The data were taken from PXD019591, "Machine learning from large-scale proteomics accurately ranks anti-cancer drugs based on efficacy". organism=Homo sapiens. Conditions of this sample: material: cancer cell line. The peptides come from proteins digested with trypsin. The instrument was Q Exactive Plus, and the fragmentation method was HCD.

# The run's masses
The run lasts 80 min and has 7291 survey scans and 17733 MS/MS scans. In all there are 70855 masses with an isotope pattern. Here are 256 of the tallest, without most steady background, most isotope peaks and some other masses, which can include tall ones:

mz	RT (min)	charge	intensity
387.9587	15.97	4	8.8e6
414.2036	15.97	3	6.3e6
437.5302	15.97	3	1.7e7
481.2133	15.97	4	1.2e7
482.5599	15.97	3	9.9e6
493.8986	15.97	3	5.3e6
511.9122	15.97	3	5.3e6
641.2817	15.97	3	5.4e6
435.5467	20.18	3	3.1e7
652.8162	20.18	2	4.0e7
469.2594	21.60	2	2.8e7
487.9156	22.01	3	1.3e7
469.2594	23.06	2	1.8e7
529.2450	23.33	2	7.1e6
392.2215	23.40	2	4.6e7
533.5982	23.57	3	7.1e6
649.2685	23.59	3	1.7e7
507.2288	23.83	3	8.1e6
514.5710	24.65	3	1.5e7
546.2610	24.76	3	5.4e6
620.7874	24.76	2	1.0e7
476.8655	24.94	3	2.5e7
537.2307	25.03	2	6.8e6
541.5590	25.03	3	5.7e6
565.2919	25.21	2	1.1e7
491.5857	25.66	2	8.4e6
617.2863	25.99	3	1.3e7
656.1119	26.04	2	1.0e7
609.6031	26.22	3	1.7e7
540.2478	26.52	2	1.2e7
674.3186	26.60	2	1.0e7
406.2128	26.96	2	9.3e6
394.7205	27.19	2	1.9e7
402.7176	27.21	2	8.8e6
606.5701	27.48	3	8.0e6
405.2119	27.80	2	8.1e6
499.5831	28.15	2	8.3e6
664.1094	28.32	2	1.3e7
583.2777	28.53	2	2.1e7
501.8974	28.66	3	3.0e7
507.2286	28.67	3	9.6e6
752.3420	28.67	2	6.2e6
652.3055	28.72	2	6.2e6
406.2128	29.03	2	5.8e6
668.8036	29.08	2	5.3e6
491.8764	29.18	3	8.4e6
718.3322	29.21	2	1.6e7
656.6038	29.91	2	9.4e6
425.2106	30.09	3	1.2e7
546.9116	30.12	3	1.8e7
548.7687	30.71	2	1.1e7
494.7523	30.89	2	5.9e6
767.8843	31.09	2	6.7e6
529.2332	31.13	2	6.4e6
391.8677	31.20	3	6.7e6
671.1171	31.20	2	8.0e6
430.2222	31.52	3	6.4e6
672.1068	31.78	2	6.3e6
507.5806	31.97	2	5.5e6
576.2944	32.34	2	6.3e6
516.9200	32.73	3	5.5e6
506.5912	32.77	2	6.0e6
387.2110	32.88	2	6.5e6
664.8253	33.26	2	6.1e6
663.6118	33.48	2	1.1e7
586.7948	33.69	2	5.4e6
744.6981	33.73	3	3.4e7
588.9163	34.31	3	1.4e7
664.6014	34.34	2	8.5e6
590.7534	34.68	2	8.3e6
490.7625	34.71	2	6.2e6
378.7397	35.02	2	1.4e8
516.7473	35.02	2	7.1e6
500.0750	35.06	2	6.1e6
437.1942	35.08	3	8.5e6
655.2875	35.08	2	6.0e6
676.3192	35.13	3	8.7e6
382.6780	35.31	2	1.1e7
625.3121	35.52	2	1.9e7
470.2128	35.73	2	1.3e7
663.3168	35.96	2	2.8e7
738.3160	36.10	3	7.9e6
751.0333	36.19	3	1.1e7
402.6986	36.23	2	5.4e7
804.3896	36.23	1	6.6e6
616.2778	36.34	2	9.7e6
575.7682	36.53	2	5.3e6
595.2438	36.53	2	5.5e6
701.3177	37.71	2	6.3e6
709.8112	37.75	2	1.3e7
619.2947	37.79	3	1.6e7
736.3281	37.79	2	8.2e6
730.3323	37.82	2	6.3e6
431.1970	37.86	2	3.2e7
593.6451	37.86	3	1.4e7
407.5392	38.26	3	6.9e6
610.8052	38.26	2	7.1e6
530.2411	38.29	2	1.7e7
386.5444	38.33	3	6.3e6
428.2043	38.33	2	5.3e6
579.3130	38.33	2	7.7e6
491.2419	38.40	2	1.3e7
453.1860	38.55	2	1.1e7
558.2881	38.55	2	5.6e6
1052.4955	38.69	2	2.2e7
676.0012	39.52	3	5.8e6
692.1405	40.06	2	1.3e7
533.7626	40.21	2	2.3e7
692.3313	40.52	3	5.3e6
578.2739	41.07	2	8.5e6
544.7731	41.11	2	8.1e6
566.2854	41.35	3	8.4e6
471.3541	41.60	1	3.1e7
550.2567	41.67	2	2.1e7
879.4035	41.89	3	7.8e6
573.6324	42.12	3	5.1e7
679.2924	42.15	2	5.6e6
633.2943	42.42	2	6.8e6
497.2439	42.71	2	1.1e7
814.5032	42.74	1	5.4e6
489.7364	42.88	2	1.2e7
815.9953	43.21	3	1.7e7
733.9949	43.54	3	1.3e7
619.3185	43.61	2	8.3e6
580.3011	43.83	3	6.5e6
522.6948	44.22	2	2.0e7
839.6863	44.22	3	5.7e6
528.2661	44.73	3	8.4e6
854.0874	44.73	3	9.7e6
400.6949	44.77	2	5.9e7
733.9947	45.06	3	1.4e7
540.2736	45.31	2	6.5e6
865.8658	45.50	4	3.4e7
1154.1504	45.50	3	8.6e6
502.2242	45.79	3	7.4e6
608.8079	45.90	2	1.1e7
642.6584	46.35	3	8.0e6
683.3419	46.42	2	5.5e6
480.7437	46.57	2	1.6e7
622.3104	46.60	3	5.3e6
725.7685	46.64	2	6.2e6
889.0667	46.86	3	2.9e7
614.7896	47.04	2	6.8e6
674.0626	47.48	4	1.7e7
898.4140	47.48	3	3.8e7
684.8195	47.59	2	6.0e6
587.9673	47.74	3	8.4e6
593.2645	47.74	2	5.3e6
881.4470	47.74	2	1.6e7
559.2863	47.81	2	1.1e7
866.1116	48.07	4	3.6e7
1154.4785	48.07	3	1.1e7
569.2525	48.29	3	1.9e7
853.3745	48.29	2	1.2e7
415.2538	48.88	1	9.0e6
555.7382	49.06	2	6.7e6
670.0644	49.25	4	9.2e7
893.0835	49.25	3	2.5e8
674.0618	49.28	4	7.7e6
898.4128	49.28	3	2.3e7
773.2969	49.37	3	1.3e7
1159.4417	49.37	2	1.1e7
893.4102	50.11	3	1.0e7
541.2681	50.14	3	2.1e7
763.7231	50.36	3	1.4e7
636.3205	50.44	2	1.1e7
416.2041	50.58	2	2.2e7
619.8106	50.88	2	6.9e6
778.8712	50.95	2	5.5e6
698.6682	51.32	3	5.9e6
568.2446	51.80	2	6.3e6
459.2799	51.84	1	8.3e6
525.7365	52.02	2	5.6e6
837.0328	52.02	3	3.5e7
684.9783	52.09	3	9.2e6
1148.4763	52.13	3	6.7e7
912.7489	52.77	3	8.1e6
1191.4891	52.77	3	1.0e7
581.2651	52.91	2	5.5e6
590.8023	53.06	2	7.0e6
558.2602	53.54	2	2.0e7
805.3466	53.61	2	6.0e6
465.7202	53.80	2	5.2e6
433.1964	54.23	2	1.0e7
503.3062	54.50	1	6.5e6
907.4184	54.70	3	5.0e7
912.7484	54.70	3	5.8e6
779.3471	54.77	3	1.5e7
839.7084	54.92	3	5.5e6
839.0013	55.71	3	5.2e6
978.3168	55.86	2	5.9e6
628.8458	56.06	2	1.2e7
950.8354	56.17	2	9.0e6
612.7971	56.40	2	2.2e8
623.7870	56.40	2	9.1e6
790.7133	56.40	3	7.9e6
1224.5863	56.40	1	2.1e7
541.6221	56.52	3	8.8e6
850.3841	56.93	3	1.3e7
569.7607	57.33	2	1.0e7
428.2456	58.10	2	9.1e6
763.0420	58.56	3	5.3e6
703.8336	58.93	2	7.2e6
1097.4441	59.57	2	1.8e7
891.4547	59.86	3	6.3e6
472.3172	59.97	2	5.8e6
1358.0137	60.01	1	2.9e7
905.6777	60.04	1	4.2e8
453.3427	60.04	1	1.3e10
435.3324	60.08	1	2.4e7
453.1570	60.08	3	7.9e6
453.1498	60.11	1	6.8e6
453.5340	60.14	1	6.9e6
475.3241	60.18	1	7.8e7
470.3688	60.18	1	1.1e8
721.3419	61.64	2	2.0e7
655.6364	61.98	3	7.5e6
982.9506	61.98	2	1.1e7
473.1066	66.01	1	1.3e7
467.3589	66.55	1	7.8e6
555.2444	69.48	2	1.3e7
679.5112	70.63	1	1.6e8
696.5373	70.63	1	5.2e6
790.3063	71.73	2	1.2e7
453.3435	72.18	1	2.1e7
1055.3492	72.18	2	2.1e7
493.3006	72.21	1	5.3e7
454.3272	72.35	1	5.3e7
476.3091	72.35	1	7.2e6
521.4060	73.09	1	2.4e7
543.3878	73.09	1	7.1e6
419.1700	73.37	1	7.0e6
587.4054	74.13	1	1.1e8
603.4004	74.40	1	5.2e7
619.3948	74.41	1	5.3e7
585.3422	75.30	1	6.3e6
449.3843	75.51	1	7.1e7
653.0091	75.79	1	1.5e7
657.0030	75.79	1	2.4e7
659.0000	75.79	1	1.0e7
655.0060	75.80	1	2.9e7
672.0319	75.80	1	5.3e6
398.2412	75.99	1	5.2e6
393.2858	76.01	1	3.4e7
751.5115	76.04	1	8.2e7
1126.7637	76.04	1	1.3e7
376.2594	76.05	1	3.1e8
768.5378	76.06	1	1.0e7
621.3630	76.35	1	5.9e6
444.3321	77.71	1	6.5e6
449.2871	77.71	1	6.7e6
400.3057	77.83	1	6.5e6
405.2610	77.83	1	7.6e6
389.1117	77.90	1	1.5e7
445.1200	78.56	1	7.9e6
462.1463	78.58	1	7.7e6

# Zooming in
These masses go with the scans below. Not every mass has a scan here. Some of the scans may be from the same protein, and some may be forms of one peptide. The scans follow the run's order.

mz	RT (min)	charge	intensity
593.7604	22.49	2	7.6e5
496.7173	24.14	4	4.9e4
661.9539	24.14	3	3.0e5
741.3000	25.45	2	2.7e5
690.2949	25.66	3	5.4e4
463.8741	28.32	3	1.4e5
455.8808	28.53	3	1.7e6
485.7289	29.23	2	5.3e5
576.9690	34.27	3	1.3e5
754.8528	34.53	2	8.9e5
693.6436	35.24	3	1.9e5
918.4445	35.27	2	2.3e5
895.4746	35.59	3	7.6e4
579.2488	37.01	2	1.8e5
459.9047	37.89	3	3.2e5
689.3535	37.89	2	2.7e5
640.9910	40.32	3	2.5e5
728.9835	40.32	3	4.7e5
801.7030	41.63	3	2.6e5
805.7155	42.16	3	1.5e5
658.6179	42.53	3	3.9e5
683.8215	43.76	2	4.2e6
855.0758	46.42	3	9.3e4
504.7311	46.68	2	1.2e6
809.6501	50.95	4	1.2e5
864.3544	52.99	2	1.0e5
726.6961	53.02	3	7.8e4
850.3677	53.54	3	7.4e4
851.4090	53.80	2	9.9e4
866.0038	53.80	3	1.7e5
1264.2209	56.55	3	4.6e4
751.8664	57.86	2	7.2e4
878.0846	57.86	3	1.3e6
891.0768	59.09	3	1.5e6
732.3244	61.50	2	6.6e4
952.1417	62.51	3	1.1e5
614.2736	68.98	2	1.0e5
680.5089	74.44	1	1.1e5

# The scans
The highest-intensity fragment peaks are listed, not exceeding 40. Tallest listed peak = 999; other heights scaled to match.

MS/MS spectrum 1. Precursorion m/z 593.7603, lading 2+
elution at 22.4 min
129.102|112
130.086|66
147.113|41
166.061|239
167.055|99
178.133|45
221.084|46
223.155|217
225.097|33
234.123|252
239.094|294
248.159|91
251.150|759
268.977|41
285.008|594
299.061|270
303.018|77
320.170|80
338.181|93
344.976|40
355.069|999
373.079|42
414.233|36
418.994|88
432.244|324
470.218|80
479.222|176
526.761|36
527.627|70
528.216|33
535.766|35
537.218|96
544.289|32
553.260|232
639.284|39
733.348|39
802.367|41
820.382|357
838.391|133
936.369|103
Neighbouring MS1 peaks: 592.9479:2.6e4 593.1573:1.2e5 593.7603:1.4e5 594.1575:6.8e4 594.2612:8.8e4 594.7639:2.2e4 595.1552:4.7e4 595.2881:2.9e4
Fragment assignments:
* 147.113 = y1 +K
* 248.159 = y2 +T
* 432.244 = y4 +PS
* 936.369 = y8
* 537.218 = y9++ +H
* 251.150 = b2 +LH
* 338.181 = b3 +S
* 129.102 = y1-H2O
* 130.086 = y1-NH3
* 414.233 = y4-H2O
* 838.391 = y8-H3PO4
* 528.216 = y9-H2O++
* 320.170 = b3-H2O
* 223.155 = a2
ID: LHSYSS[+79.9663]PSTK
Reliability: fair, 65%
Next best: LHSYS[+79.9663]SPSTK [speculative, 25%]

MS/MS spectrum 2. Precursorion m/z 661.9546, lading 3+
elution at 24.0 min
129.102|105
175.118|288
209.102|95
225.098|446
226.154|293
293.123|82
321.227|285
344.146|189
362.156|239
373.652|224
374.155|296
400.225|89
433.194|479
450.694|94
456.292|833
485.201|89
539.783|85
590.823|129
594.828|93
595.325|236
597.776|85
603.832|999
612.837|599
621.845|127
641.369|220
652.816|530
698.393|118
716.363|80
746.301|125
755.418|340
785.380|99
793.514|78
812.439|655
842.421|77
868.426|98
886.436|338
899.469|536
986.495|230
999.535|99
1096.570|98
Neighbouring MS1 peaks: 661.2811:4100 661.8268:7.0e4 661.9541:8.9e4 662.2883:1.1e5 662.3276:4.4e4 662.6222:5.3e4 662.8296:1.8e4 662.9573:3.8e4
Fragment assignments:
* 175.118 = y1 +R
* 456.292 = y4 +PLA
* 641.369 = y6 +GQ
* 698.393 = y7 +G
* 755.418 = y8 +G
* 812.439 = y9 +G
* 899.469 = y10 +S
* 986.495 = y11 +S
* 225.098 = b2 +SH
* 362.156 = b3 +H
* 433.194 = b4 +A
* 344.146 = b3-H2O
* 746.301 = b7-H3PO4
* 373.652 = b7-H3PO4++
* 450.694 = b9-H3PO4++
* 209.102 = internal-HA
ID: SHHAPM[+15.9949]S[+79.9663]PGSSGGGGQPLAR
Reliability: firm, 99%

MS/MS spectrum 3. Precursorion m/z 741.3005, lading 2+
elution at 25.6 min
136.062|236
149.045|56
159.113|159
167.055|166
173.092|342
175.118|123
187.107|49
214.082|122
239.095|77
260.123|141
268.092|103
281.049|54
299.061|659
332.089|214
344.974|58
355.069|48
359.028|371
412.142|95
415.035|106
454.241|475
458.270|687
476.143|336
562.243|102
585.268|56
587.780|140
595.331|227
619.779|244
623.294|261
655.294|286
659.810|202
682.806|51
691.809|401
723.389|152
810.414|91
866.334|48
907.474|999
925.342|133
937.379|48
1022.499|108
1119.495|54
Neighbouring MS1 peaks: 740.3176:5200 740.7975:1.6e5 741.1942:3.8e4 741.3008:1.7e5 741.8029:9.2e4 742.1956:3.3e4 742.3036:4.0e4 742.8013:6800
Fragment assignments: none
ID: not identified

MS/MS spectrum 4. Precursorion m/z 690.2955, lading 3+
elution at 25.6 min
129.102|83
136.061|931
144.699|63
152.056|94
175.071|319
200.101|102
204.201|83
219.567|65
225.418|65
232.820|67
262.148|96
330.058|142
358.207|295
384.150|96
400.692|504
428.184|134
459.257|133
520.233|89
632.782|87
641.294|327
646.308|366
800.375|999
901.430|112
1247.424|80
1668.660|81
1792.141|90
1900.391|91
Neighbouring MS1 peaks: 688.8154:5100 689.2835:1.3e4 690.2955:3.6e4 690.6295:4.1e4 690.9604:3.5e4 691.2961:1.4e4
Fragment assignments:
* 358.207 = y3 +PNK
* 459.257 = y4 +T
* 800.375 = y7 +PED
* 400.692 = y7++
* 901.430 = y8 +T
* 129.102 = y1-H2O
ID: DS[+79.9663]PSKSSAEAQTPEDTPNK
Reliability: speculative, 35%
Next best: DSPS[+79.9663]KSSAEAQTPEDTPNK [speculative, 10%]; DSPSKSS[+79.9663]AEAQTPEDTPNK [speculative, 5%]; DSPSKS[+79.9663]SAEAQTPEDTPNK [speculative, 5%]

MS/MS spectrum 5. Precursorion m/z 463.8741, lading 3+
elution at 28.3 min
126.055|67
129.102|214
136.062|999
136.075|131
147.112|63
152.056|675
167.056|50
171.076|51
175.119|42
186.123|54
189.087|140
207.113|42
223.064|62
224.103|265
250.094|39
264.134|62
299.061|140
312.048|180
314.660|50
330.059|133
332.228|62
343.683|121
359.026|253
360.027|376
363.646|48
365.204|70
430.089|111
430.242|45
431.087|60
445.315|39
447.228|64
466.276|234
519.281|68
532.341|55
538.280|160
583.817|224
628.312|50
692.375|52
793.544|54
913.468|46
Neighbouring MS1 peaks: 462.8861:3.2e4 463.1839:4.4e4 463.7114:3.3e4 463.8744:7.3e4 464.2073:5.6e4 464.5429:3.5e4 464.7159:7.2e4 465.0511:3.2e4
Fragment assignments:
* 147.112 = y1 +K
* 332.228 = y3 +GK
* 445.315 = y4 +I
* 532.341 = y5 +S
* 692.375 = y6 +C[+57.0215]
* 447.228 = y8++ +SN
* 129.102 = y1-H2O
* 538.280 = y10-H3PO4++
* 189.087 = a2
ID: SES[+79.9663]LSNC[+57.0215]SIGKK
Reliability: fair, 80%
Next best: SESLS[+79.9663]NC[+57.0215]SIGKK [speculative, 5%]

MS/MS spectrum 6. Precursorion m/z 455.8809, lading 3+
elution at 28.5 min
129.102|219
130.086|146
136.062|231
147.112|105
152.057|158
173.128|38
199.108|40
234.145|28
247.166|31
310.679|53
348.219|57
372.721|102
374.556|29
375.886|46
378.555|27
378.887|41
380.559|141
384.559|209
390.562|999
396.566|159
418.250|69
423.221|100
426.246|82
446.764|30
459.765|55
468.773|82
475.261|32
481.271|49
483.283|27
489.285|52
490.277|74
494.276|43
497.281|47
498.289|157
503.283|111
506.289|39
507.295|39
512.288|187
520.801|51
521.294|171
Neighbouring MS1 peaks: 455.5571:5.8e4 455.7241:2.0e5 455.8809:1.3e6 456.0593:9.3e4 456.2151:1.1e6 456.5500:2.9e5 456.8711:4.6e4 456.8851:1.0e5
Fragment assignments:
* 147.112 = y1 +K
* 234.145 = y2 +S
* 129.102 = y1-H2O
* 130.086 = y1-NH3
* 372.721 = y7-H3PO4++
* 426.246 = b4-H3PO4
* 348.219 = b6-H3PO4++
* 423.221 = prec-H3PO4+++
ID: RLSS[+79.9663]LRAS[+79.9663]TSK
Reliability: tentative, 40%
Next best: RLS[+79.9663]SLRAS[+79.9663]TSK [speculative, 20%]; RLSS[+79.9663]LRAST[+79.9663]SK [speculative, 10%]; RLS[+79.9663]SLRAST[+79.9663]SK [speculative, 5%]

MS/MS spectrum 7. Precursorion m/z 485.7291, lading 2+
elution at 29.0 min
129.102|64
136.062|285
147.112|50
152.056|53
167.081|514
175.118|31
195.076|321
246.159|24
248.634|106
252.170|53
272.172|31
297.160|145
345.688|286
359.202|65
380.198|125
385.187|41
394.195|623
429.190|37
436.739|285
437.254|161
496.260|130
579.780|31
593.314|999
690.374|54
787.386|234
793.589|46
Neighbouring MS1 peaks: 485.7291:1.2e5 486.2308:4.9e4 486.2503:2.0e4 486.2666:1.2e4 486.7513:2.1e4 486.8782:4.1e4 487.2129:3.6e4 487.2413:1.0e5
Fragment assignments:
* 175.118 = y1 +R
* 272.172 = y2 +P
* 359.202 = y3 +S
* 496.260 = y4 +H
* 248.634 = y4++
* 593.314 = y5 +P
* 297.160 = y5++
* 690.374 = y6 +P
* 345.688 = y6++
* 429.190 = y7++ +S[+79.9663]
* 380.198 = y7-H3PO4++
* 436.739 = prec-H3PO4++
ID: LS[+79.9663]PPHSPR
Reliability: firm, 99%

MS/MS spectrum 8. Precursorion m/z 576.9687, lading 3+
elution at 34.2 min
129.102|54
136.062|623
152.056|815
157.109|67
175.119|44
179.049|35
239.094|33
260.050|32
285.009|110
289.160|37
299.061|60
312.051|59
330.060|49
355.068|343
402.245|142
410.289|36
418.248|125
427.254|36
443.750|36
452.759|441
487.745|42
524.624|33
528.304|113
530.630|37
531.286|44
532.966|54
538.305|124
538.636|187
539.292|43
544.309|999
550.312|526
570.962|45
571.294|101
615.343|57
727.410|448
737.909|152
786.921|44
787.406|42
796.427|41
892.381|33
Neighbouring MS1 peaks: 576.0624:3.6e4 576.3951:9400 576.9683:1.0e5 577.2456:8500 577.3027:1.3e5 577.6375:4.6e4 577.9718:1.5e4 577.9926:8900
Fragment assignments:
* 175.119 = y1 +R
* 402.245 = y4 +GLG
* 531.286 = y5 +E
* 727.410 = y7 +PV
* 418.248 = b8++
* 157.109 = y1-H2O
* 796.427 = y8-H3PO4
* 737.909 = y15-H3PO4++
* 452.759 = b9-H3PO4++
* 615.343 = b12-H3PO4++
* 544.309 = prec-H3PO4+++
* 570.962 = prec-H2O+++
* 571.294 = prec-NH3+++
ID: RPLAPSGRS[+79.9663]PVEGLGR
Reliability: good, 90%

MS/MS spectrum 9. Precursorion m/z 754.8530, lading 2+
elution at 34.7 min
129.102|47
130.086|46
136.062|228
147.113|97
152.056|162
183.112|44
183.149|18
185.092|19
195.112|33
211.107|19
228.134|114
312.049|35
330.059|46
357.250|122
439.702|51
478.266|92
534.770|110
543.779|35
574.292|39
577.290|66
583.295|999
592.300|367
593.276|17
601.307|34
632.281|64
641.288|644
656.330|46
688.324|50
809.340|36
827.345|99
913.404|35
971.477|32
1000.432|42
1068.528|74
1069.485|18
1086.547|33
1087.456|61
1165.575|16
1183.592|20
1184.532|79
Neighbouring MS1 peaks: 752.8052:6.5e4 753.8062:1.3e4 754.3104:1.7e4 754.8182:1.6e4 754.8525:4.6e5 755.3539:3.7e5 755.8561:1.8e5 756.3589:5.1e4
Fragment assignments:
* 147.113 = y1 +K
* 357.250 = y3 +PI
* 913.404 = y9
* 1000.432 = y10 +S
* 1087.456 = y11 +S
* 641.288 = y13++ +PP
* 228.134 = b2 +IN
* 129.102 = y1-H2O
* 130.086 = y1-NH3
* 593.276 = y5-H2O
* 1086.547 = y12-H3PO4
* 543.779 = y12-H3PO4++
* 1183.592 = y13-H3PO4
* 592.300 = y13-H3PO4++
* 632.281 = y13-H2O++
* 211.107 = b2-NH3
* 185.092 = internal-PS
* 195.112 = internal-PP
ID: INPPSSGGTSSS[+79.9663]PIK
Reliability: fair, 70%
Next best: INPPSSGGTSS[+79.9663]SPIK [speculative, 15%]; INPPSSGGTS[+79.9663]SSPIK [speculative, 10%]; INPPSSGGT[+79.9663]SSSPIK [speculative, 5%]

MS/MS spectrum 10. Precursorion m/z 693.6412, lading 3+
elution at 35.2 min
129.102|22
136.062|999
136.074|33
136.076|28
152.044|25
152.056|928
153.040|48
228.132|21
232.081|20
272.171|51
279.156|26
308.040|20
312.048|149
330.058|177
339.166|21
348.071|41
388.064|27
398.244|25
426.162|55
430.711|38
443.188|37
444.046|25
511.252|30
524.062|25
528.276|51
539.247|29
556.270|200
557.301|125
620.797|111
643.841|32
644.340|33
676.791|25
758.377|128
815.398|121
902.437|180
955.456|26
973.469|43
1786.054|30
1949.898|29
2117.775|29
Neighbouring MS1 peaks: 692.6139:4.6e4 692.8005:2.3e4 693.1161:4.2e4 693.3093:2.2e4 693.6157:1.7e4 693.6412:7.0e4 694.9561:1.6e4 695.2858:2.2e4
Fragment assignments:
* 272.171 = y2 +PR
* 557.301 = y5 +PTS
* 279.156 = y5++
* 644.340 = y6 +S
* 758.377 = y8 +GG
* 815.398 = y9 +G
* 902.437 = y10 +S
* 973.469 = y11 +A
* 443.188 = b5
* 556.270 = b6 +I
* 955.456 = y11-H2O
* 620.797 = y14-H2O++
* 426.162 = b5-NH3
* 539.247 = b6-NH3
* 528.276 = a6
ID: PSSGNIPS[+79.9663]SPTASGGGSPTSPR picked at isotope +1
Reliability: good, 90%

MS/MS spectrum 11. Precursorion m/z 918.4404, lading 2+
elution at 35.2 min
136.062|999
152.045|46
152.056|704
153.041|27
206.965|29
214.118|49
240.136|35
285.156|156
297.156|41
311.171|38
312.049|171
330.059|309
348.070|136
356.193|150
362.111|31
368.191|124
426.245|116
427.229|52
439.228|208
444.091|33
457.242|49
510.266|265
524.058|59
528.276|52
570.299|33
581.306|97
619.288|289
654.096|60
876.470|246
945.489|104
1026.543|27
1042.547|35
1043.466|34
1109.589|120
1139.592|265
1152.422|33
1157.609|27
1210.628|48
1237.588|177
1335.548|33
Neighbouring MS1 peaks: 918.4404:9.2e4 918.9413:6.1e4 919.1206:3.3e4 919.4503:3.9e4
Fragment assignments:
* 426.245 = y4
* 876.470 = y9
* 1043.466 = y10 +S[+79.9663]
* 619.288 = y12++ +PP
* 214.118 = b3 +AAA
* 285.156 = b4 +A
* 356.193 = b5 +A
* 427.229 = b6 +A
* 528.276 = b7 +T
* 945.489 = y10-H3PO4
* 1042.547 = y11-H3PO4
* 1139.592 = y12-H3PO4
* 570.299 = y12-H3PO4++
* 1210.628 = y13-H3PO4
* 510.266 = b7-H2O
* 581.306 = b8-H2O
* 297.156 = internal-PAQ
* 362.111 = internal-PPS[+79.9663]
ID: AAAAAATAPPS[+79.9663]PGPAQPGPR
Reliability: firm, 99%

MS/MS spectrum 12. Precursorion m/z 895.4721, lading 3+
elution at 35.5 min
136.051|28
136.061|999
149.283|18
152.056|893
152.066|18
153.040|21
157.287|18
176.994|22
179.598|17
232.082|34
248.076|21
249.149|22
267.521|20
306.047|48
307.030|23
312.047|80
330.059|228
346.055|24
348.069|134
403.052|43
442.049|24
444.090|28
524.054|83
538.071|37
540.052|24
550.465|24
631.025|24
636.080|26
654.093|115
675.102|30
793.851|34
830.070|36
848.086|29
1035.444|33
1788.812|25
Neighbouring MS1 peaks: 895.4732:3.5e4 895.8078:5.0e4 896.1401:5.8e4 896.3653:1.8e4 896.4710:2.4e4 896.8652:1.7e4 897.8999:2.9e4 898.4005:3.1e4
Fragment assignments: none
ID: unidentified

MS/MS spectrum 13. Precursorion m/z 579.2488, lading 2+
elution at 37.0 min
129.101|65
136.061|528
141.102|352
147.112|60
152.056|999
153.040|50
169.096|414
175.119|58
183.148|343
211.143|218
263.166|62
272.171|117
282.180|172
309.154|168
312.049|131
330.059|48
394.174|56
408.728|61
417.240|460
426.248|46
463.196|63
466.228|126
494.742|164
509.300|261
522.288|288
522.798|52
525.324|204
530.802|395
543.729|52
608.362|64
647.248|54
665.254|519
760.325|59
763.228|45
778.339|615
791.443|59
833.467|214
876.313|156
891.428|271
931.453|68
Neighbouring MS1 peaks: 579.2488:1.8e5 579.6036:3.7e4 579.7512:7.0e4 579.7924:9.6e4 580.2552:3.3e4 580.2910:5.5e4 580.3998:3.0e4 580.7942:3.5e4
Fragment assignments:
* 147.112 = y1 +K
* 394.174 = y3 +SC[+57.0215]
* 763.228 = y6 +SDS[+79.9663]
* 876.313 = y7 +L
* 543.729 = y9++ +PI
* 169.096 = b2 +AP
* 282.180 = b3 +I
* 129.101 = y1-H2O
* 463.196 = y4-H3PO4
* 665.254 = y6-H3PO4
* 778.339 = y7-H3PO4
* 891.428 = y8-H3PO4
* 494.742 = y9-H3PO4++
* 141.102 = a2
ID: APILSDS[+79.9663]SC[+57.0215]K
Reliability: fair, 70%
Next best: APILS[+79.9663]DSSC[+57.0215]K [speculative, 20%]; APILSDSS[+79.9663]C[+57.0215]K [speculative, 5%]

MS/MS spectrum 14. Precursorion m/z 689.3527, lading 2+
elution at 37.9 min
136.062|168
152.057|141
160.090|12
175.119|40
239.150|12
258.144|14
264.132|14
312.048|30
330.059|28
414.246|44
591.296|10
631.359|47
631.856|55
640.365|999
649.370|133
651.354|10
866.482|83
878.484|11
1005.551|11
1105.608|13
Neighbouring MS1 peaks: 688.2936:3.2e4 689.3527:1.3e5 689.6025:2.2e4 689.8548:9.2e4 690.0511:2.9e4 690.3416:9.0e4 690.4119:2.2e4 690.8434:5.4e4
Fragment assignments:
* 175.119 = y1 +R
* 258.144 = b3 +SAV
* 414.246 = b4 +R
* 866.482 = y8-H3PO4
* 651.354 = b7-H3PO4
* 878.484 = b9-H3PO4
* 1105.608 = b11-H3PO4
* 640.365 = prec-H3PO4++
ID: SAVRPAS[+79.9663]LNLNR
Reliability: good, 90%

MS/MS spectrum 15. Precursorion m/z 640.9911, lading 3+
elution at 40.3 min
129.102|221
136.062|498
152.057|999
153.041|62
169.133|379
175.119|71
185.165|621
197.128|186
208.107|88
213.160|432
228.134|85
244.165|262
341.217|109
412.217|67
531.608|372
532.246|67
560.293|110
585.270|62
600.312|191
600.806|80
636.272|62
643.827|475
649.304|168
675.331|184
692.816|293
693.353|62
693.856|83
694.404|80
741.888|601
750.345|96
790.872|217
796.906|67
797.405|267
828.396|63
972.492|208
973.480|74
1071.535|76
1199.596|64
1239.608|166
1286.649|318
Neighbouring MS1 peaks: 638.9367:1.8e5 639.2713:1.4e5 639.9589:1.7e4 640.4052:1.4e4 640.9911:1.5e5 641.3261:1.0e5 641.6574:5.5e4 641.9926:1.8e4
Fragment assignments:
* 244.165 = y2 +PK
* 636.272 = y6
* 585.270 = y10++
* 649.304 = y12++ +GA
* 692.816 = y13++ +S
* 790.872 = y15++ +PV
* 213.160 = b2 +IV
* 341.217 = b3 +Q
* 129.102 = y1-H2O
* 694.404 = y7-H3PO4
* 972.492 = y9-H3PO4
* 600.312 = y12-H3PO4++
* 1286.649 = y13-H3PO4
* 643.827 = y13-H3PO4++
* 693.353 = y14-H3PO4++
* 741.888 = y15-H3PO4++
* 185.165 = a2
* 169.133 = internal-PV-CO
* 197.128 = internal-PV
* 228.134 = internal-VQ
* 412.217 = internal-QPVS
* 532.246 = internal-YDRP
* 693.856 = y14-H3PO4++ iso1
ID: IVQPVSGAVYDRPGAS[+79.9663]PK
Reliability: firm, 99%

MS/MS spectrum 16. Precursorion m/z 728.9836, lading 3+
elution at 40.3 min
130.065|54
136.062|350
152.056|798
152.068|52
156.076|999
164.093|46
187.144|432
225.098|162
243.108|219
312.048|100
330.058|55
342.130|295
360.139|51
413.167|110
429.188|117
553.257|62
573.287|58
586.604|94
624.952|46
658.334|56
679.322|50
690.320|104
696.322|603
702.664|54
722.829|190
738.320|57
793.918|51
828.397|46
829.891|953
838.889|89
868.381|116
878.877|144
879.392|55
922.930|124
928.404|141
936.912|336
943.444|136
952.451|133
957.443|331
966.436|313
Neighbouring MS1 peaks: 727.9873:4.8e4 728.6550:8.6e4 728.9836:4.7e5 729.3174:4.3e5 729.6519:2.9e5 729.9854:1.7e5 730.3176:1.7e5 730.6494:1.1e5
Fragment assignments:
* 156.076 = y1 +H
* 243.108 = y2 +S
* 429.188 = y3 +W
* 738.320 = y6 +PPD
* 658.334 = y11++
* 878.877 = b15++
* 225.098 = y2-H2O
* 879.392 = y15-H3PO4++
* 936.912 = y16-H3PO4++
* 829.891 = b15-H3PO4++
* 922.930 = b16-H3PO4++
* 966.436 = b17-H3PO4++
* 187.144 = a2
* 696.322 = prec-H3PO4+++
ID: TLDS[+79.9663]DEERPRPAPPDWSH
Reliability: good, 90%

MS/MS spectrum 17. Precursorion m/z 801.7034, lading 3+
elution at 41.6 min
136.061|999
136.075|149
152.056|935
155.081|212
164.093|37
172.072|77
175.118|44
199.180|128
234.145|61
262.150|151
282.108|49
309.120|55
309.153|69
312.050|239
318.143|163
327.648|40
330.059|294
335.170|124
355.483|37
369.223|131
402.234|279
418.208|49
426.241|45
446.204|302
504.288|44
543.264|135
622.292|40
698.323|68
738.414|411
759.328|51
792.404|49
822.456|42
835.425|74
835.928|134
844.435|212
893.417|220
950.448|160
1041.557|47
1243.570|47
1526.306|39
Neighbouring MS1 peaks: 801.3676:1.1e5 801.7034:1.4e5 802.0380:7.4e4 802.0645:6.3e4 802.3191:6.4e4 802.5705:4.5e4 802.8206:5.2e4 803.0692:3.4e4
Fragment assignments: none
ID: unknown

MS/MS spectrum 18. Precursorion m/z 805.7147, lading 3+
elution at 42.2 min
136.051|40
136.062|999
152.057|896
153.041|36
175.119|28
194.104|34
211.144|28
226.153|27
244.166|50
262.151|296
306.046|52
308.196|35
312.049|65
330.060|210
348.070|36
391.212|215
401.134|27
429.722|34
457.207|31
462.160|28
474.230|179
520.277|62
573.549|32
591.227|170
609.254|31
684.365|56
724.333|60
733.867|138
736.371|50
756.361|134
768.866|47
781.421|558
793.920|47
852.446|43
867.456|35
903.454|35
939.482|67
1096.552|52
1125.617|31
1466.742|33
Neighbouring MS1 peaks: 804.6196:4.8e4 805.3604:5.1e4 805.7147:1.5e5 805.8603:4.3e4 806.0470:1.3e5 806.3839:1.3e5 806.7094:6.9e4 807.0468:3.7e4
Fragment assignments:
* 175.119 = y1 +R
* 262.151 = y2 +S
* 474.230 = y4 +PD
* 684.365 = y6 +PI
* 781.421 = y7 +P
* 391.212 = y7++
* 852.446 = y8 +A
* 939.482 = y9 +S
* 457.207 = y4-NH3
* 591.227 = b5-H2O
* 768.866 = b17-H3PO4++
* 308.196 = internal-PPI
* 520.277 = internal-PPIPD
ID: SRS[+79.9663]PTPPSSAGLGSNSAPPIPDSR
Reliability: tentative, 50%
Next best: S[+79.9663]RSPTPPSSAGLGSNSAPPIPDSR [speculative, 25%]; SRSPT[+79.9663]PPSSAGLGSNSAPPIPDSR [speculative, 5%]; SRSPTPPSSAGLGS[+79.9663]NSAPPIPDSR [speculative, 5%]

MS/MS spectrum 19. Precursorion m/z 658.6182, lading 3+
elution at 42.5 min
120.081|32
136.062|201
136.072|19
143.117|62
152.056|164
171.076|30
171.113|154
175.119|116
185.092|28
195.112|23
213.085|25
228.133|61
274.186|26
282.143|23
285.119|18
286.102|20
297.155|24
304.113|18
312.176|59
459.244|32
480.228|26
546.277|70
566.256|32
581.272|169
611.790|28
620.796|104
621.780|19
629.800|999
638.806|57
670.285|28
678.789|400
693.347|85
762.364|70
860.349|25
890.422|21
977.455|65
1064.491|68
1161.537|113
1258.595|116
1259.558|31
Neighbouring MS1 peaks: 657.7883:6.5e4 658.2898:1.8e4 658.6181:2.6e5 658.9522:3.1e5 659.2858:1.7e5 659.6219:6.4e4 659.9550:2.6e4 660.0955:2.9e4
Fragment assignments:
* 175.119 = y1 +R
* 312.176 = y2 +H
* 459.244 = y3 +F
* 546.277 = y4 +S
* 693.347 = y5 +F
* 860.349 = y6 +S[+79.9663]
* 678.789 = y11++
* 171.113 = b2 +LG
* 228.133 = b3 +G
* 762.364 = y6-H3PO4
* 890.422 = y7-H3PO4
* 977.455 = y8-H3PO4
* 1064.491 = y9-H3PO4
* 1161.537 = y10-H3PO4
* 581.272 = y10-H3PO4++
* 1258.595 = y11-H3PO4
* 629.800 = y11-H3PO4++
* 297.155 = b4-H2O
* 143.117 = a2
* 185.092 = internal-PS
* 195.112 = internal-PP
* 213.085 = internal-DP
* 282.143 = internal-PPS
* 286.102 = internal-TSD-H2O
* 304.113 = internal-TSD
* 120.081 = imm(F)
ID: LGGSTSDPPSSQS[+79.9663]FSFHR
Reliability: firm, 98%

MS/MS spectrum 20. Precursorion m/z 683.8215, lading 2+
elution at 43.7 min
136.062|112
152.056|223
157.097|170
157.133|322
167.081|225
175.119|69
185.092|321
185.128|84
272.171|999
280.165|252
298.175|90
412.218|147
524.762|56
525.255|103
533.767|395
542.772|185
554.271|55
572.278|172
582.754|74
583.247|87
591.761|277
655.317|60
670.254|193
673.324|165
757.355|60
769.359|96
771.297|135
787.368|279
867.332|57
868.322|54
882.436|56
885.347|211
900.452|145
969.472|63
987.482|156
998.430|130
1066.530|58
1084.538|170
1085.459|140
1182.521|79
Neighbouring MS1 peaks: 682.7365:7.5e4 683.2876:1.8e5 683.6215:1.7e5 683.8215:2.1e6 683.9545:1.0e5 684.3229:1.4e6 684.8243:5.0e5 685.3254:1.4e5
Fragment assignments:
* 175.119 = y1 +R
* 272.171 = y2 +P
* 670.254 = y6
* 771.297 = y7 +T
* 885.347 = y8 +N
* 998.430 = y9 +L
* 1085.459 = y10 +S
* 1182.521 = y11 +P
* 591.761 = y11++
* 185.128 = b2 +AL
* 572.278 = y6-H3PO4
* 673.324 = y7-H3PO4
* 787.368 = y8-H3PO4
* 867.332 = y8-H2O
* 868.322 = y8-NH3
* 900.452 = y9-H3PO4
* 987.482 = y10-H3PO4
* 1084.538 = y11-H3PO4
* 542.772 = y11-H3PO4++
* 582.754 = y11-H2O++
* 583.247 = y11-NH3++
* 157.133 = a2
* 157.097 = internal-PS-CO
* 167.081 = internal-PS-H2O
* 185.092 = internal-PS
* 280.165 = internal-LPS-H2O
* 298.175 = internal-LPS
* 412.218 = internal-PSLN
ID: ALPSLNTGSSS[+79.9663]PR
Reliability: good, 90%
Next best: ALPSLNTGSS[+79.9663]SPR [speculative, 5%]

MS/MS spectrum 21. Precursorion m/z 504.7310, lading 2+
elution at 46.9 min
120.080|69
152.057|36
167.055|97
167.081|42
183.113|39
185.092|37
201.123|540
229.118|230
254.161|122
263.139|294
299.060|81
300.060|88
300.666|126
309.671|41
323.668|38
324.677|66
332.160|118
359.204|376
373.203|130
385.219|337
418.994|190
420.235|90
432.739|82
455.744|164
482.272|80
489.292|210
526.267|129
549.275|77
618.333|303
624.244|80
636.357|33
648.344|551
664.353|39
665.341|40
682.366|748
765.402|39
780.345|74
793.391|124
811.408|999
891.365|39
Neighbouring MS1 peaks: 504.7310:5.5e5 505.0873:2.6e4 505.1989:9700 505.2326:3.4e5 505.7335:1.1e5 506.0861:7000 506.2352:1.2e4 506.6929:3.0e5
Fragment assignments:
* 263.139 = y2 +PF
* 624.244 = y5 +PPS[+79.9663]
* 780.345 = y6 +R
* 229.118 = b2 +VE
* 385.219 = b3 +R
* 482.272 = b4 +P
* 332.160 = y3-H3PO4
* 526.267 = y5-H3PO4
* 682.366 = y6-H3PO4
* 811.408 = y7-H3PO4
* 648.344 = b6-H3PO4
* 324.677 = b6-H3PO4++
* 373.203 = b7-H3PO4++
* 201.123 = a2
* 455.744 = prec-H3PO4++
* 254.161 = internal-RP
* 120.080 = imm(F)
ID: VERPPS[+79.9663]PF
Reliability: firm, 99%

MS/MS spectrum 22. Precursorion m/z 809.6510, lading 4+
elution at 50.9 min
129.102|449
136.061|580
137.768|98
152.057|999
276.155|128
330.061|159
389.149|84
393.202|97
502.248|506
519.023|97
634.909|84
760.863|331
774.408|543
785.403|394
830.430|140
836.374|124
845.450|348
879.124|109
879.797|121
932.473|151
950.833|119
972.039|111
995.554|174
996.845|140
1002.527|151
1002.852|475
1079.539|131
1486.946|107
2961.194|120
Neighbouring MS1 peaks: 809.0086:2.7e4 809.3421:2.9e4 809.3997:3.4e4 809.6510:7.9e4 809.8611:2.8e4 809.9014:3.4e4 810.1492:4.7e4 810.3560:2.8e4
Fragment assignments:
* 276.155 = y2 +EK
* 502.248 = y4 +PE
* 785.403 = y7 +PSV
* 393.202 = y7++
* 995.554 = y9 +PL
* 972.039 = y18++
* 129.102 = y1-H2O
* 389.149 = b4-H2O
* 1079.539 = b11-H3PO4
ID: MSSTIFS[+79.9663]TGGKDPLSANHSLKPLPSVPEEK picked at isotope +1
Reliability: speculative, 15%
Next best: MS[+79.9663]STIFSTGGKDPLSANHSLKPLPSVPEEK picked at isotope +1 [speculative, 10%]; MSS[+79.9663]TIFSTGGKDPLSANHSLKPLPSVPEEK picked at isotope +1 [speculative, 10%]; MSST[+79.9663]IFSTGGKDPLSANHSLKPLPSVPEEK picked at isotope +1 [speculative, 5%]

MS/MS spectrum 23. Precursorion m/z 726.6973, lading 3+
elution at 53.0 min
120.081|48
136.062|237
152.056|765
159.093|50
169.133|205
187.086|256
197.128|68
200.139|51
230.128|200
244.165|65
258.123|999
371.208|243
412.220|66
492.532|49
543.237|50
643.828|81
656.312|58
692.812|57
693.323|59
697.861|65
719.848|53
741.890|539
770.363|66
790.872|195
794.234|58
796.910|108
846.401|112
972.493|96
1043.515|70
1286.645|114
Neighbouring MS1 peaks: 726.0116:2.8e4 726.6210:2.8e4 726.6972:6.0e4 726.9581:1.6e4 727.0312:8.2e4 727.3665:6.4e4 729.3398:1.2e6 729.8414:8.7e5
Relative to scan 15, this peptide measures about 257.12 Da heavier. The peaks in common include scan 15's y2, y13++ and y15++.
Fragment assignments:
* 244.165 = y2 +PK
* 692.812 = y13++
* 790.872 = y15++ +PV
* 258.123 = b2 +AW
* 371.208 = b3 +I
* 972.493 = y9-H3PO4
* 1286.645 = y13-H3PO4
* 643.828 = y13-H3PO4++
* 741.890 = y15-H3PO4++
* 846.401 = y16-NH3++
* 230.128 = a2
* 169.133 = internal-PV-CO
* 197.128 = internal-PV
* 412.220 = internal-QPVS
* 159.093 = imm(W)
ID: AWIVQPVSGAVYDRPGAS[+79.9663]PK
Reliability: good, 85%

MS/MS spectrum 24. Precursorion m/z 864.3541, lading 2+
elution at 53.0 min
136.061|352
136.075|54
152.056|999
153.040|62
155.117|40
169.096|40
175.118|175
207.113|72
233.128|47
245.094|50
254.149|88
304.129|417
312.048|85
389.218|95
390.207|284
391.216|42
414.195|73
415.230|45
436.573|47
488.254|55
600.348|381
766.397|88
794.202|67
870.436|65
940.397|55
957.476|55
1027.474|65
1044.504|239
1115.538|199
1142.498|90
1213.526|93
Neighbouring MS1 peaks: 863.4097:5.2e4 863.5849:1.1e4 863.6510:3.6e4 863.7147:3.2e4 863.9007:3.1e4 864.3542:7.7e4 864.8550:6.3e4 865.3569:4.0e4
Fragment assignments:
* 175.118 = y1 +R
* 390.207 = y3 +SQ
* 600.348 = y5 +PI
* 1142.498 = y10
* 1213.526 = y11 +A
* 870.436 = y8-H3PO4
* 957.476 = y9-H3PO4
* 1044.504 = y10-H3PO4
* 1115.538 = y11-H3PO4
* 304.129 = b3-H3PO4
* 488.254 = b5-H3PO4
ID: S[+79.9663]FSLASSSNS[+79.9663]PISQR
Reliability: tentative, 45%
Next best: SFS[+79.9663]LASSSNS[+79.9663]PISQR [speculative, 25%]; S[+79.9663]FSLASSS[+79.9663]NSPISQR [speculative, 10%]; SFS[+79.9663]LASSS[+79.9663]NSPISQR [speculative, 5%]

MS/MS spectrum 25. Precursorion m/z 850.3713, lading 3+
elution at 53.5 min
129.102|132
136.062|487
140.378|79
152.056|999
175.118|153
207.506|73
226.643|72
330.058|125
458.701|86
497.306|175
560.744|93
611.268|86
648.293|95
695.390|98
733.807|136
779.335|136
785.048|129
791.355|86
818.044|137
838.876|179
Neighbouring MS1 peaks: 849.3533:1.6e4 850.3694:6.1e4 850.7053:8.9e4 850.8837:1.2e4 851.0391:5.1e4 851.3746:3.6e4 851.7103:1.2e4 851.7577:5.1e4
Fragment assignments:
* 175.118 = y1 +R
* 648.293 = y5
* 779.335 = y6 +M
* 458.701 = y7++ +H
* 560.744 = y9++ +GF
* 611.268 = y10++ +T
* 733.807 = y13++ +GGM
* 838.876 = y15++ +PL
* 497.306 = b5-H3PO4
ID: KLTAT[+79.9663]PT[+79.9663]PLGGMTGFHMQTEDR
Reliability: fair, 75%
Next best: KLT[+79.9663]ATPT[+79.9663]PLGGMTGFHMQTEDR [speculative, 15%]

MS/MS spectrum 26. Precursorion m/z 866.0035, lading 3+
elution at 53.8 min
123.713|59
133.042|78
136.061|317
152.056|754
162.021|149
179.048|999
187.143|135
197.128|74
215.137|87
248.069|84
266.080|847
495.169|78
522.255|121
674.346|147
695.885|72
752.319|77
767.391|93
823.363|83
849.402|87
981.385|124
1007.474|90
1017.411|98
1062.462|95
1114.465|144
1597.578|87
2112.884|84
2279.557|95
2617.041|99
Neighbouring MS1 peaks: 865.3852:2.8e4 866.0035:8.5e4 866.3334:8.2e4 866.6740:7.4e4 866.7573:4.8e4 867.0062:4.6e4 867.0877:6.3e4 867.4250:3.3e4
Fragment assignments: none
ID: unidentified

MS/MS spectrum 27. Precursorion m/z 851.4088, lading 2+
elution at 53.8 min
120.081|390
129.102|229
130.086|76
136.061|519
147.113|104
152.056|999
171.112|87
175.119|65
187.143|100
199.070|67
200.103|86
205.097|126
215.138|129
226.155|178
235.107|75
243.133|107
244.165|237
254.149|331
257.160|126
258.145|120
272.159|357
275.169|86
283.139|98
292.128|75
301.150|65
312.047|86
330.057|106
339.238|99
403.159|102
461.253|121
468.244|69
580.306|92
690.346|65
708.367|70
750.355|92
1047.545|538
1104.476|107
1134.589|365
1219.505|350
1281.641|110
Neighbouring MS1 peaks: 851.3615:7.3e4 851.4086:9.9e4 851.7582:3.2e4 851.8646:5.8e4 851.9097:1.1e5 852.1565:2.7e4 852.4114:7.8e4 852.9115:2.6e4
Fragment assignments:
* 147.113 = y1 +K
* 275.169 = y2 +Q
* 580.306 = y5 +ASF
* 708.367 = y6 +Q
* 1047.545 = y9 +PEL
* 1281.641 = y11 +FS
* 205.097 = b2 +FG
* 292.128 = b3 +S
* 129.102 = y1-H2O
* 130.086 = y1-NH3
* 257.160 = y2-H2O
* 258.145 = y2-NH3
* 403.159 = b4-H2O
* 468.244 = internal-PELQ
* 120.081 = imm(F)
ID: FGSEFSPELQASFQK
Reliability: firm, 99%

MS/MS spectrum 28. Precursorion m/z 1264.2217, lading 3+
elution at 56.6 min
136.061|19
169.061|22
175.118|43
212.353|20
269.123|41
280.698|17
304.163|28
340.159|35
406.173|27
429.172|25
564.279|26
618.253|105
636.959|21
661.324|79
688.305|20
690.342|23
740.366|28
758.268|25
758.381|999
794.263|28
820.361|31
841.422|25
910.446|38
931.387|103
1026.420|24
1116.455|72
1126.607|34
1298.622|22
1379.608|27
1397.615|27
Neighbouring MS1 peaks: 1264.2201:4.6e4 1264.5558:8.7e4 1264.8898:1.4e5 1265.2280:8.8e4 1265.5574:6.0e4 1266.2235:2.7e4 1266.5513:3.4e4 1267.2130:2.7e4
Fragment assignments:
* 175.118 = y1 +R
* 304.163 = y2 +E
* 564.279 = y4 +PY
* 661.324 = y5 +P
* 758.381 = y6 +P
* 1026.420 = y8 +ST[+79.9663]
* 340.159 = b4
* 688.305 = b7 +NAY
* 931.387 = b10 +DGA
* 1116.455 = b12 +GQ
* 740.366 = y6-H2O
* 841.422 = y7-H3PO4
* 1298.622 = y12-H3PO4
* 169.061 = b2-NH3
* 269.123 = internal-PGN
* 406.173 = internal-GNAY
* 618.253 = internal-PGNAYD
ID: GQPGNAYDGAGQPSAAYLSM[+15.9949]SQGAVANANST[+79.9663]PPPYER
Reliability: fair, 75%
Next best: GQPGNAYDGAGQPSAAYLSM[+15.9949]SQGAVANANS[+79.9663]TPPPYER [speculative, 15%]

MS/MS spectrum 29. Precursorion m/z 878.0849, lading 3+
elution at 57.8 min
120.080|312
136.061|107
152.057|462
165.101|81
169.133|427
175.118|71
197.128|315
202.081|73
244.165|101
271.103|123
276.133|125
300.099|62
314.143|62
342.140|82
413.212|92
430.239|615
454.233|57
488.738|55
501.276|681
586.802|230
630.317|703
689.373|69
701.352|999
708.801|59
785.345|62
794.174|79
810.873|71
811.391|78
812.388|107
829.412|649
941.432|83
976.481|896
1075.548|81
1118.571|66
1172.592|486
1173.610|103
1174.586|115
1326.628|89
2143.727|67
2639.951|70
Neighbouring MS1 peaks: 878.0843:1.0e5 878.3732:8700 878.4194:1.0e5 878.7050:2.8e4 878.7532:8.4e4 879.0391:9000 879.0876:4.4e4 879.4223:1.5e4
Fragment assignments:
* 175.118 = y1 +R
* 430.239 = y4 +PSA
* 501.276 = y5 +A
* 630.317 = y6 +E
* 701.352 = y7 +A
* 829.412 = y8 +Q
* 976.481 = y9 +F
* 1075.548 = y10 +V
* 1172.592 = y11 +P
* 586.802 = y11++
* 202.081 = b2 +SN
* 413.212 = y4-NH3
* 812.388 = y8-NH3
* 271.103 = b3-H3PO4
* 342.140 = b4-H3PO4
* 1174.586 = b12-H3PO4
* 169.133 = internal-PV-CO
* 197.128 = internal-PV
* 276.133 = internal-FQ
* 120.080 = imm(F)
ID: SNS[+79.9663]APLIHGLSDTSPVFQAEAPSAR
Reliability: tentative, 60%
Next best: SNSAPLIHGLS[+79.9663]DTSPVFQAEAPSAR [speculative, 15%]; SNSAPLIHGLSDTS[+79.9663]PVFQAEAPSAR [speculative, 15%]; S[+79.9663]NSAPLIHGLSDTSPVFQAEAPSAR [speculative, 5%]

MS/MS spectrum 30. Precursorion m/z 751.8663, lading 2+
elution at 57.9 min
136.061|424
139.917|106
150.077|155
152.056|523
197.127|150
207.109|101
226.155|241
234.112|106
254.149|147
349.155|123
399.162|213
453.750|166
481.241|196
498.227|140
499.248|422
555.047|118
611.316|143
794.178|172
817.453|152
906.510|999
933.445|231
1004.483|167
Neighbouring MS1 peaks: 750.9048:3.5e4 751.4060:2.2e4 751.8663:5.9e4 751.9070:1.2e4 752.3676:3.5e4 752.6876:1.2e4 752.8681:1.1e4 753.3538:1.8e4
Fragment assignments:
* 399.162 = y4
* 498.227 = y5 +V
* 611.316 = y6 +L
* 906.510 = y9 +PVV
* 453.750 = y9++
* 254.149 = b3-H2O
* 499.248 = b6-H3PO4
* 197.127 = internal-PV
ID: ASLSS[+79.9663]APVVLVGDHA
Reliability: speculative, 35%
Next best: AS[+79.9663]LSSAPVVLVGDHA [speculative, 30%]; ASLS[+79.9663]SAPVVLVGDHA [speculative, 25%]

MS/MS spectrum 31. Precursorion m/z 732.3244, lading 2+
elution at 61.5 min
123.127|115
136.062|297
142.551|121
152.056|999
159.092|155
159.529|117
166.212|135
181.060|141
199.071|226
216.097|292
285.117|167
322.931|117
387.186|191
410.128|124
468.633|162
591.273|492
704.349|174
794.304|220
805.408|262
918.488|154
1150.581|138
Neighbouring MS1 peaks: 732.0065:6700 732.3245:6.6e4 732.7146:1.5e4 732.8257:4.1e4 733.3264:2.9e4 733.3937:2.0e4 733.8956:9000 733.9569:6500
Fragment assignments:
* 591.273 = y4
* 704.349 = y5 +L
* 805.408 = y6 +T
* 918.488 = y7 +L
* 216.097 = b2 +SQ
* 387.186 = y3-H2O
* 1150.581 = y9-H3PO4
* 199.071 = b2-NH3
* 285.117 = b3-H3PO4
* 159.092 = imm(W)
ID: SQS[+79.9663]YLTLWEEK
Reliability: firm, 98%

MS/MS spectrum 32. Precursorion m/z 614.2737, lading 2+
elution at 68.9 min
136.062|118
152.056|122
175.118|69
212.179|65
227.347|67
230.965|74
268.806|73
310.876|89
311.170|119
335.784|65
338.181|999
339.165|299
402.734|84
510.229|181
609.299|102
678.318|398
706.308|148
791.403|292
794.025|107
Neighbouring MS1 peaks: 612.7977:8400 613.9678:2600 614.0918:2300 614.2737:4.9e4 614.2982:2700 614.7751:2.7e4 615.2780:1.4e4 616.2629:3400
Fragment assignments:
* 175.118 = y1 +R
* 338.181 = y2 +Y
* 510.229 = y4 +GD
* 609.299 = y5 +V
* 339.165 = b3 +[-17.0265]-QNL
* 678.318 = y6-H3PO4
* 791.403 = y7-H3PO4
* 311.170 = a3
ID: [-17.0265]-QNLLS[+79.9663]VGDYR
Reliability: firm, 99%

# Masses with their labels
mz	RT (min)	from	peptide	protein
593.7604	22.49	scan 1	LHSYSS[+79.9663]PSTK (site uncertain)	RBM15
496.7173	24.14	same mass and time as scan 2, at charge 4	SHHAPM[+15.9949]S[+79.9663]PGSSGGGGQPLAR	ARID1A
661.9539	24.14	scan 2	SHHAPM[+15.9949]S[+79.9663]PGSSGGGGQPLAR	ARID1A
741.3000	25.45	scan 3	unassigned	-
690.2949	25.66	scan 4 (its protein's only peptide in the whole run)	DS[+79.9663]PSKSSAEAQTPEDTPNK (only a guess)	TGOLN2, if the peptide is right (rests on one peptide)
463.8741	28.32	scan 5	SES[+79.9663]LSNC[+57.0215]SIGKK (site uncertain)	ANKS1A
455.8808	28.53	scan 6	RLSS[+79.9663]LRAS[+79.9663]TSK (only a guess)	RPS6, if the peptide is right
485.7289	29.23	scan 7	LS[+79.9663]PPHSPR	ARHGEF2
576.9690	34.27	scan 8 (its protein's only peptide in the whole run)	RPLAPSGRS[+79.9663]PVEGLGR	TSSC4 (rests on one peptide)
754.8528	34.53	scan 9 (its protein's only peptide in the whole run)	INPPSSGGTSSS[+79.9663]PIK (site uncertain)	POU2F1 (rests on one peptide)
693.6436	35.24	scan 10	PSSGNIPS[+79.9663]SPTASGGGSPTSPR picked at isotope +1	BIN2
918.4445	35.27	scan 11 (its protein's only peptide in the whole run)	AAAAAATAPPS[+79.9663]PGPAQPGPR	SAMD1 (rests on one peptide)
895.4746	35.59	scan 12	unassigned	-
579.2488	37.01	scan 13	APILSDS[+79.9663]SC[+57.0215]K (site uncertain)	PRSS1 of Bos taurus, a contaminant
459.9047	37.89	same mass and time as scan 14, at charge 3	SAVRPAS[+79.9663]LNLNR	DOCK7
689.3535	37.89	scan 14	SAVRPAS[+79.9663]LNLNR	DOCK7
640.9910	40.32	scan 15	IVQPVSGAVYDRPGAS[+79.9663]PK	NUP160
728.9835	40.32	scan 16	TLDS[+79.9663]DEERPRPAPPDWSH	HIRIP3
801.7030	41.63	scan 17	unassigned	-
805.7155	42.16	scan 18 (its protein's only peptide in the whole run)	SRS[+79.9663]PTPPSSAGLGSNSAPPIPDSR (site uncertain)	CHERP (rests on one peptide)
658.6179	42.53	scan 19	LGGSTSDPPSSQS[+79.9663]FSFHR	SNTB1
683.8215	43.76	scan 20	ALPSLNTGSSS[+79.9663]PR (site uncertain)	TRAFD1
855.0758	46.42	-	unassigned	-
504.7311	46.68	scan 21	VERPPS[+79.9663]PF	CBL
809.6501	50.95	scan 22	MSSTIFS[+79.9663]TGGKDPLSANHSLKPLPSVPEEK picked at isotope +1 (only a guess)	PAK2, if the peptide is right
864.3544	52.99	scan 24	S[+79.9663]FSLASSSNS[+79.9663]PISQR (site uncertain)	OSBPL11
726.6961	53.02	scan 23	AWIVQPVSGAVYDRPGAS[+79.9663]PK	NUP160
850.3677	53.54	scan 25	KLTAT[+79.9663]PT[+79.9663]PLGGMTGFHMQTEDR (site uncertain)	SF3B1
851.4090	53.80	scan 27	FGSEFSPELQASFQK	Hemoglobin fetal subunit beta (P02081) of Bos taurus (or a close relative), a contaminant
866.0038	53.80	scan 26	unassigned	-
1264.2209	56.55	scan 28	GQPGNAYDGAGQPSAAYLSM[+15.9949]SQGAVANANST[+79.9663]PPPYER (site uncertain)	RBM14
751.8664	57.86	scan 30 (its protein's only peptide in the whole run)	ASLSS[+79.9663]APVVLVGDHA (site uncertain)	MKNK2 (rests on one peptide)
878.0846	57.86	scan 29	SNS[+79.9663]APLIHGLSDTSPVFQAEAPSAR (site uncertain)	PABIR1
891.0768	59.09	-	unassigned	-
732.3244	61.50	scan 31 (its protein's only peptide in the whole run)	SQS[+79.9663]YLTLWEEK	PDZD7 (rests on one peptide)
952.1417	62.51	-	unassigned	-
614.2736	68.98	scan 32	[-17.0265]-QNLLS[+79.9663]VGDYR	SMARCA5
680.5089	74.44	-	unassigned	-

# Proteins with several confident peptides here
- Scans 15 and 23: 2 peptides of Nuclear pore complex protein Nup160 (NUP160, Q12769). These scans cover residues 1140-1159 of its 1436 residues.